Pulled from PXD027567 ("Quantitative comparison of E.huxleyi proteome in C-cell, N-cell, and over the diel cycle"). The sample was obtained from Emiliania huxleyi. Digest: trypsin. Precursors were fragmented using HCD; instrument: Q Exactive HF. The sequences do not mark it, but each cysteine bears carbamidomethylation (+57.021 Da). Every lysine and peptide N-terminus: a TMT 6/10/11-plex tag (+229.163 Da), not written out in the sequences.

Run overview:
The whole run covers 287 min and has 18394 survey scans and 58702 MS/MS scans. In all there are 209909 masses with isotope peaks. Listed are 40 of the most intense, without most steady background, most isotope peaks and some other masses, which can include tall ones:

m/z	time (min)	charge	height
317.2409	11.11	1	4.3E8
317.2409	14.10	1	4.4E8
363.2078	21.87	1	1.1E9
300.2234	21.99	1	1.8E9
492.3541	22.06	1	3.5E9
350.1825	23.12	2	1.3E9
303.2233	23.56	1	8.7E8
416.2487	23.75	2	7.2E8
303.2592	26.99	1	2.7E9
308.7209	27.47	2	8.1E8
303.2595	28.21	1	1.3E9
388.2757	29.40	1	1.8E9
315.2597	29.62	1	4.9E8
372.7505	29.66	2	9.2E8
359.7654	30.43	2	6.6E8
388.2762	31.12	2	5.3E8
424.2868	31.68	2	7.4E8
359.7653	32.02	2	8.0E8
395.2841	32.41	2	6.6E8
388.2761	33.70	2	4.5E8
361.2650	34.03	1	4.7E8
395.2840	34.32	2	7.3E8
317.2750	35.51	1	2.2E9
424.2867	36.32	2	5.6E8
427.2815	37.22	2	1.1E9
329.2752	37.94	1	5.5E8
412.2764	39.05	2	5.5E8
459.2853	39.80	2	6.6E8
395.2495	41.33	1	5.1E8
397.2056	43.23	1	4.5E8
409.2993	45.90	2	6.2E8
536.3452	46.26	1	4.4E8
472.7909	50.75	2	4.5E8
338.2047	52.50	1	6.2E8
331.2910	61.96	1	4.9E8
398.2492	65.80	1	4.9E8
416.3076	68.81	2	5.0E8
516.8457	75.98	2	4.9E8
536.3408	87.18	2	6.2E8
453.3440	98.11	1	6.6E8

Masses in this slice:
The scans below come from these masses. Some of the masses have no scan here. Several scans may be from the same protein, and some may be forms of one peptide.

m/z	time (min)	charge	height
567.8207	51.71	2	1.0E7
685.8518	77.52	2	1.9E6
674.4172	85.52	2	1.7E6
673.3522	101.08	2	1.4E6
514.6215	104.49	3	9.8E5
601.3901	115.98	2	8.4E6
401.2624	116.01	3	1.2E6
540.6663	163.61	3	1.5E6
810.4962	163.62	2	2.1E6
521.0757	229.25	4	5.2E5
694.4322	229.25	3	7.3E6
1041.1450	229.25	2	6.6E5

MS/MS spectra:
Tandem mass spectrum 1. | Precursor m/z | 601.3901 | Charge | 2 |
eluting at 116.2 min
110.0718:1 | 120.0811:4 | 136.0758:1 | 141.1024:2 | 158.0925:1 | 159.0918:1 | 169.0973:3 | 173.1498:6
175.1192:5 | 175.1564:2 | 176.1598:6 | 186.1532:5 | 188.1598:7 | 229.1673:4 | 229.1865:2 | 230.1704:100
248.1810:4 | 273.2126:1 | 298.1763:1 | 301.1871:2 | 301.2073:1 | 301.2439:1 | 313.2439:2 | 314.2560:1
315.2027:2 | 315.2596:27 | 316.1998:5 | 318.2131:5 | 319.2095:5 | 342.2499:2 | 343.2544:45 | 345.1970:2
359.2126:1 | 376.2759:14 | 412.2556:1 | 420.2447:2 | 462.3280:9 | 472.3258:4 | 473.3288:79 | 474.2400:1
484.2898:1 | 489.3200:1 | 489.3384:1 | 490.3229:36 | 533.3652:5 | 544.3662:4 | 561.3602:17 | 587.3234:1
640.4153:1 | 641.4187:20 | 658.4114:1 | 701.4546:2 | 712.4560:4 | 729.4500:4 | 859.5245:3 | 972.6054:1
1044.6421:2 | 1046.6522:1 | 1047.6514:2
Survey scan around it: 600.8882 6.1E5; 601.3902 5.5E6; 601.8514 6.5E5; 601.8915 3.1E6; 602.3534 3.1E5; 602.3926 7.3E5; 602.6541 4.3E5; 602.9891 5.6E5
First choice: LFAPAPK
Reliability: 0.99
Peaks accounted for: 120.08: imm. F, 141.10: int. AP-CO, 169.10: int. AP, 230.17: tag ion, 315.26: a1, 343.25: b1, 376.28: y1, 462.33: a2, 473.33: y2, 490.32: b2, 533.37: a3, 544.37: y3, 561.36: b3, 641.42: y4, 658.41: b4, 701.45: a5, 712.46: y5, 729.45: b5, 859.52: y6

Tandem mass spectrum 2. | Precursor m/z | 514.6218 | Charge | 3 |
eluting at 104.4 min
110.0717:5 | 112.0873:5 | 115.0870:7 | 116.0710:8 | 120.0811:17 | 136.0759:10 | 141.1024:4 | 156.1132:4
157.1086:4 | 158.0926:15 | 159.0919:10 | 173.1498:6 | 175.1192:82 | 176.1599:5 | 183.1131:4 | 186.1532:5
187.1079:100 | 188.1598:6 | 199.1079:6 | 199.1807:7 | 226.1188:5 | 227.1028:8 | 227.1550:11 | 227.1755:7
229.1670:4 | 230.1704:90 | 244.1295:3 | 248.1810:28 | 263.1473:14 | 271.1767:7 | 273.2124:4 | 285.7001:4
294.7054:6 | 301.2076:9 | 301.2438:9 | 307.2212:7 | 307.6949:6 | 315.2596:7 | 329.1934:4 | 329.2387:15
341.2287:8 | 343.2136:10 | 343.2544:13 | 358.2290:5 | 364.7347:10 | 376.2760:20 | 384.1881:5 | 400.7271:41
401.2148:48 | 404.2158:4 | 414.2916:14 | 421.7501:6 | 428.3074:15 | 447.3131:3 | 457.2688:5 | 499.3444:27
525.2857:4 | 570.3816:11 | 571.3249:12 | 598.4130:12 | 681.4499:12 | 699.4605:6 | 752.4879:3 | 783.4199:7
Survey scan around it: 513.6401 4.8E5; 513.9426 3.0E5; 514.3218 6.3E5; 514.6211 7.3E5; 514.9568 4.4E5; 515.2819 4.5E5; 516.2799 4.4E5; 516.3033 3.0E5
First choice: AIRDDLLDPER
Reliability: 0.95
Peaks accounted for: 112.09: imm. R-NH3, 157.11: y1-H2O, 158.09: y1-NH3, 175.12: y1, 230.17: tag ion, 273.21: a1, 285.70: b3 2+, 301.21: b1, 343.21: b4 2+, 384.19: y3-NH3, 400.73: b5 2+, 401.21: y3, 414.29: b2, 457.27: b6 2+, 571.32: b8 2+, 783.42: b5-NH3

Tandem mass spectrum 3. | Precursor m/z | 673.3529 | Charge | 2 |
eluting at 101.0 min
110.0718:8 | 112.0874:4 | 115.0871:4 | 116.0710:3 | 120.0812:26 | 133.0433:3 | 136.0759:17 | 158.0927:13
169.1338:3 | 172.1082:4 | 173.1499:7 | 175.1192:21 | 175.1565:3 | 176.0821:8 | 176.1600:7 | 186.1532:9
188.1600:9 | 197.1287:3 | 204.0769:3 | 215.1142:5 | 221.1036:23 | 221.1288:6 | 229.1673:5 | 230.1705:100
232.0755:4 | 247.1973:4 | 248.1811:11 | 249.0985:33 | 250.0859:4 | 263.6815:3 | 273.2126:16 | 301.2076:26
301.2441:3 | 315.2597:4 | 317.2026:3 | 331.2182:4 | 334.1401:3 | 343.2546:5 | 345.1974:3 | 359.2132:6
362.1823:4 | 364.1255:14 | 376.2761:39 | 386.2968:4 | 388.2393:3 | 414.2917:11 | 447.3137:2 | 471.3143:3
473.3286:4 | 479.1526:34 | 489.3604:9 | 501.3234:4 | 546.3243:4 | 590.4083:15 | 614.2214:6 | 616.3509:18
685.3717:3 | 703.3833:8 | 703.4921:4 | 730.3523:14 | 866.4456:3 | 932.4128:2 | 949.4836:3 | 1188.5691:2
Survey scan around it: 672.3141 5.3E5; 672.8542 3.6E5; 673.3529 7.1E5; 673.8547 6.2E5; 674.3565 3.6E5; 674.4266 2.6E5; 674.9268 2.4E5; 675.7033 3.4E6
First choice: ALSDSYTFGR
Reliability: 0.99
Peaks accounted for: 112.09: imm. R-NH3, 120.08: imm. F, 136.08: imm. Y, 158.09: y1-NH3, 175.12: y1, 215.11: y2-NH3, 230.17: tag ion, 273.21: a1, 301.21: b1, 362.18: y3-NH3, 386.30: a2, 414.29: b2, 473.33: a3, 501.32: b3, 616.35: b4, 685.37: b5-H2O, 703.38: b5, 730.35: y6, 866.45: b6, 932.41: y8, 949.48: b7-H2O

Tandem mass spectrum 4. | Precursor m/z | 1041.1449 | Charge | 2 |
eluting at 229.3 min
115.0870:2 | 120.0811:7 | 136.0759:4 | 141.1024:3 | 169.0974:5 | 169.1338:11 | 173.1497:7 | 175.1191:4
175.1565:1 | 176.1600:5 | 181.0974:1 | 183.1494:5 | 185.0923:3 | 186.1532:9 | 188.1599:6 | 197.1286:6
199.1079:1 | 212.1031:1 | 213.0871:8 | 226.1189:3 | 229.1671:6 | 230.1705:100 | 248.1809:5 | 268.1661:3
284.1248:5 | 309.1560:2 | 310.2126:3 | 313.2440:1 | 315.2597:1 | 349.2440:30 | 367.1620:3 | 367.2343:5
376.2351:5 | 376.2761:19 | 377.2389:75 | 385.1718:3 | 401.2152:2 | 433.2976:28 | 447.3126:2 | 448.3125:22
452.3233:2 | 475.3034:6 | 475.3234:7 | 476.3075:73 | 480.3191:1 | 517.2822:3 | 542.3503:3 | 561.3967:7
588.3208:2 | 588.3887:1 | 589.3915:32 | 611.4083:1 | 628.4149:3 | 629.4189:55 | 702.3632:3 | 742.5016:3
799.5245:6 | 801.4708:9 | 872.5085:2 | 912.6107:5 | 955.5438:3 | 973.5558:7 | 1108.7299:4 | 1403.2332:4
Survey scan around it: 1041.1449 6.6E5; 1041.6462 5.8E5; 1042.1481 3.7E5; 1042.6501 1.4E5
First choice: FVLPDATPVLGLPVGK
Reliability: 0.99
Peaks accounted for: 120.08: imm. F, 169.13: int. PV-CO, 181.10: int. TP-H2O, 185.09: int. PD-CO, 197.13: int. PV, 199.11: int. TP, 213.09: int. PD, 230.17: tag ion, 268.17: int. GLP, 284.12: int. PDA, 310.21: int. VLP, 349.24: a1, 367.23: int. PVLG, 376.28: y1, 377.24: b1, 385.17: int. PDAT, 433.30: y2, 448.31: a2, 476.31: b2, 480.32: int. PVLGL, 561.40: a3, 589.39: b3, 611.41: y4-H2O, 629.42: y4, 742.50: y5, 799.52: y6, 801.47: b5, 872.51: b6, 912.61: y7, 955.54: b7-H2O, 973.56: b7, 1108.73: y9

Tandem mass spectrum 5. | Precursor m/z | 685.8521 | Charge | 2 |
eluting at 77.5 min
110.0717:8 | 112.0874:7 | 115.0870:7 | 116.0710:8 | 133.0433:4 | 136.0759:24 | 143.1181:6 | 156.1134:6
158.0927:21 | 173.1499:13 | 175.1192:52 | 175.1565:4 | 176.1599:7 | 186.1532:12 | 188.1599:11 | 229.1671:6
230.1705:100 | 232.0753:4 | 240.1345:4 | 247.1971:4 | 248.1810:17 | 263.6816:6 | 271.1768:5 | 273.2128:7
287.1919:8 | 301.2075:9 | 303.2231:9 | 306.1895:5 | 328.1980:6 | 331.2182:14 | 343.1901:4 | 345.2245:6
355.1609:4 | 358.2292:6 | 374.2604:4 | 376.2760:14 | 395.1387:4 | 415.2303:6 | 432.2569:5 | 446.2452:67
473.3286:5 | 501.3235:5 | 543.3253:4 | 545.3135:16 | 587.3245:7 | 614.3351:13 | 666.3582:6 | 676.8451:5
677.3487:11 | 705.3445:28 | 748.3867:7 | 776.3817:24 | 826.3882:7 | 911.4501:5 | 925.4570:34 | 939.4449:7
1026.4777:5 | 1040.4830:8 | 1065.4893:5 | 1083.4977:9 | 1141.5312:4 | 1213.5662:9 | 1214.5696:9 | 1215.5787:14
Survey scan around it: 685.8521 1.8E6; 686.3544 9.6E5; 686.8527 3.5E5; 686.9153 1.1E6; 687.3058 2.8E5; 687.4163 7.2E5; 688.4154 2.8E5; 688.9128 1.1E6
First choice: TDVCAYSGLR
Reliability: 0.99
Peaks accounted for: 112.09: imm. R-NH3, 133.04: imm. C(cam), 136.08: imm. Y, 158.09: y1-NH3, 175.12: y1, 230.17: tag ion, 232.08: int. CA, 271.18: y2-NH3, 303.22: a1, 328.20: y3-NH3, 331.22: b1, 345.22: y3, 395.14: int. CAY, 415.23: y4-NH3, 432.26: y4, 446.25: b2, 545.31: b3, 666.36: y6, 676.85: prec-H2O 2+, 677.35: a4, 705.34: b4, 748.39: a5, 776.38: b5, 826.39: y7, 911.45: a6, 925.46: y8, 939.44: b6, 1026.48: b7, 1040.48: y9, 1065.49: b8-H2O, 1083.50: b8

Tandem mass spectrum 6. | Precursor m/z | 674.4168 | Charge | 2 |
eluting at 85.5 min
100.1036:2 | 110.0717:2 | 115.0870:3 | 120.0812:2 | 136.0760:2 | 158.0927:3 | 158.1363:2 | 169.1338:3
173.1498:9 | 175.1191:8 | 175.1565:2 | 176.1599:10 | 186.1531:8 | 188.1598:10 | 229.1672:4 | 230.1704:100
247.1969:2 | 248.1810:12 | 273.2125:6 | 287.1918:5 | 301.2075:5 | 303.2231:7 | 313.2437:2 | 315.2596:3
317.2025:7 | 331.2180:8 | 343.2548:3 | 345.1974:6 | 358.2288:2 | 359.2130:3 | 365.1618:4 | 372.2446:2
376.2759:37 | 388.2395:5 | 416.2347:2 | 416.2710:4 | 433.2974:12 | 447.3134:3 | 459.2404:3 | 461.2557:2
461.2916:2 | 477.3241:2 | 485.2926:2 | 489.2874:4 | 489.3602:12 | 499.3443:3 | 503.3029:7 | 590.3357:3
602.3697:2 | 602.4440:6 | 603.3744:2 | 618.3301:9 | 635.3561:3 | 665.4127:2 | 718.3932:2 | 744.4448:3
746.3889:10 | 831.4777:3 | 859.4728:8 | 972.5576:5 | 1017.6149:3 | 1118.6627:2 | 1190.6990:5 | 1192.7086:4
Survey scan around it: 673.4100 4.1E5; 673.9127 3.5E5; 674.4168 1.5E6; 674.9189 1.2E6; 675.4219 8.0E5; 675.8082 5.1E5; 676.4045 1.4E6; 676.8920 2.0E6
First choice: TGTEQLLK
Reliability: 0.99
Peaks accounted for: 230.17: tag ion, 303.22: a1, 331.22: b1, 376.28: y1, 388.24: b2, 461.29: a3, 489.29: b3, 489.36: y2, 590.34: a4, 602.44: y3, 618.33: b4, 665.41: prec-H2O 2+, 718.39: a5, 746.39: b5, 831.48: a6, 859.47: b6, 972.56: b7, 1017.61: y7

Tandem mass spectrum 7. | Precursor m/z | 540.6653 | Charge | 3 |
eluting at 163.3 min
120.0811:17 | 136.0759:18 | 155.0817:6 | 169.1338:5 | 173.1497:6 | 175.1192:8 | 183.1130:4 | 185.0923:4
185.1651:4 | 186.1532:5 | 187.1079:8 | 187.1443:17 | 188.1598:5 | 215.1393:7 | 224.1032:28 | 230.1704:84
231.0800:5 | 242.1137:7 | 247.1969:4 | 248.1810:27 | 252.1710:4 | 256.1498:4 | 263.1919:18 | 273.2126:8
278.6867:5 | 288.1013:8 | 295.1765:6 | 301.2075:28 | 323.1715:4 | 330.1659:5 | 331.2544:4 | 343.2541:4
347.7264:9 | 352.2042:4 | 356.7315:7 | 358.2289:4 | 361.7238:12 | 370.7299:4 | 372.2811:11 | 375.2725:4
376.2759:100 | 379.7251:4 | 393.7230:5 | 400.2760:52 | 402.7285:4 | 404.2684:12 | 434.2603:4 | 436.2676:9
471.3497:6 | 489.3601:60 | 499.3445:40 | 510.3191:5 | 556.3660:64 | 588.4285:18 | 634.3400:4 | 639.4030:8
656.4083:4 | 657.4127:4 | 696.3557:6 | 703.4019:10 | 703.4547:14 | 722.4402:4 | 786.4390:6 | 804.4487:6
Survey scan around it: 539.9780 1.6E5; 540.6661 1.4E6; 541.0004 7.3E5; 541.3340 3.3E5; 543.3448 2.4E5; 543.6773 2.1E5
First choice: AVVGM(ox)TLDVIK
Reliability: 0.99
Peaks accounted for: 187.14: int. TL-CO, 215.14: int. TL, 230.17: tag ion, 273.21: a1, 301.21: b1, 330.17: int. TLD, 372.28: a2, 376.28: y1, 400.28: b2, 471.35: a3, 489.36: y2, 499.34: b3, 556.37: b4, 588.43: y3, 639.40: b5-CH4SO, 703.40: b5, 703.45: y4, 786.44: b6-H2O, 804.45: b6

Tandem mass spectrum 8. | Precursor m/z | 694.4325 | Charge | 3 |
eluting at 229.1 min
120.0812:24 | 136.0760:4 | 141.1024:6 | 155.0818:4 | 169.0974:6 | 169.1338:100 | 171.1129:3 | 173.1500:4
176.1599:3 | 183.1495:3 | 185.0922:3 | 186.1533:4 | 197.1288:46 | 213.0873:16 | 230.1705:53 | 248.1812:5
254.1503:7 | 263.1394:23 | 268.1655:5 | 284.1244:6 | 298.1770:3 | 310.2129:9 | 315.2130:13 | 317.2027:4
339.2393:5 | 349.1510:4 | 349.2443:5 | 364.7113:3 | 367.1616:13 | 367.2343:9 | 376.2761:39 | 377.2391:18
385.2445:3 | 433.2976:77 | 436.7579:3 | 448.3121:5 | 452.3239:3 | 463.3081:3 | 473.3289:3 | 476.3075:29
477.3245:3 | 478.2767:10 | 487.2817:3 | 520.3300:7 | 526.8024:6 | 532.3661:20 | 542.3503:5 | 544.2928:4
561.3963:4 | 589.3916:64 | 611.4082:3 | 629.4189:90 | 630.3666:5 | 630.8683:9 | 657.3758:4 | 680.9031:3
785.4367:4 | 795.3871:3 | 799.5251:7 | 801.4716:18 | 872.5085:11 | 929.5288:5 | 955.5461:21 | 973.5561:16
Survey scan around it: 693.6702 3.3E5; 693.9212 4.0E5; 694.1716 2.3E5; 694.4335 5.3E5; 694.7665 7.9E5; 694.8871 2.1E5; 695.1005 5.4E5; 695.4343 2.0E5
Same neutral mass as scan 4, at another charge and at about the same time. Recurring here: that scan's b3, b5, b6, b7, y1, y2, y4 and y6.
First choice: FVLPDATPVLGLPVGK
Reliability: 0.99
Peaks accounted for: 120.08: imm. F, 169.13: int. PV-CO, 171.11: int. LG, 185.09: int. PD-CO, 197.13: int. PV, 213.09: int. PD, 230.17: tag ion, 254.15: int. PVG, 268.17: int. GLP, 284.12: int. PDA, 298.18: int. TPV, 310.21: int. VLP, 315.21: y4 2+, 349.24: a1, 367.23: int. PVLG, 376.28: y1, 377.24: b1, 433.30: y2, 448.31: a2, 476.31: b2, 532.37: y3, 561.40: a3, 589.39: b3, 611.41: y4-H2O, 629.42: y4, 799.53: y6, 801.47: b5, 872.51: b6, 955.55: b7-H2O, 973.56: b7

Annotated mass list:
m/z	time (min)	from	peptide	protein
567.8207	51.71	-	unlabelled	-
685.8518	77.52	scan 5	TDVCAYSGLR	Large ribosomal subunit protein eL24-related N-terminal domain-containing protein (A0A7S3T8B8)
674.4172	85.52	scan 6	TGTEQLLK	Peptidylprolyl isomerase (A0A7S3X842)
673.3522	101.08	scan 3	ALSDSYTFGR	Peptidylprolyl isomerase (A0A7S3X842)
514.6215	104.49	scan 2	AIRDDLLDPER	Peptidylprolyl isomerase (A0A7S3X842)
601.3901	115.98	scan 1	LFAPAPK	FAD-binding FR-type domain-containing protein (A0A6V2SLS5)
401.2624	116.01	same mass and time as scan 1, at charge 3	LFAPAPK	FAD-binding FR-type domain-containing protein (A0A6V2SLS5)
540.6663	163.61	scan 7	AVVGM(ox)TLDVIK	Large ribosomal subunit protein eL24-related N-terminal domain-containing protein (A0A7S3T8B8)
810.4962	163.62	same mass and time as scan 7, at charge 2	AVVGM(ox)TLDVIK	Large ribosomal subunit protein eL24-related N-terminal domain-containing protein (A0A7S3T8B8)
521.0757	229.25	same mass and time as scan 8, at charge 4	FVLPDATPVLGLPVGK	FAD-binding FR-type domain-containing protein (A0A6V2SLS5)
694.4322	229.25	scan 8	FVLPDATPVLGLPVGK	FAD-binding FR-type domain-containing protein (A0A6V2SLS5)
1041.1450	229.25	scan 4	FVLPDATPVLGLPVGK	FAD-binding FR-type domain-containing protein (A0A6V2SLS5)

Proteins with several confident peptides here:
- Scans 1, 4 and 8: 2 peptides of FAD-binding FR-type domain-containing protein (EHUX00137_LOCUS24786, A0A6V2SLS5). These scans cover residues 69-84 and 88-94 of its 319 residues.
- Scans 2, 3 and 6: 3 peptides of Peptidylprolyl isomerase (EHUX00137_LOCUS48631, A0A7S3X842). These scans cover residues 80-90, 121-128 and 148-157 of its 181 residues.
- Scans 5 and 7: 2 peptides of Large ribosomal subunit protein eL24-related N-terminal domain-containing protein (EHUX00137_LOCUS33355, A0A7S3T8B8). These scans cover residues 19-28 and 98-108 of its 172 residues.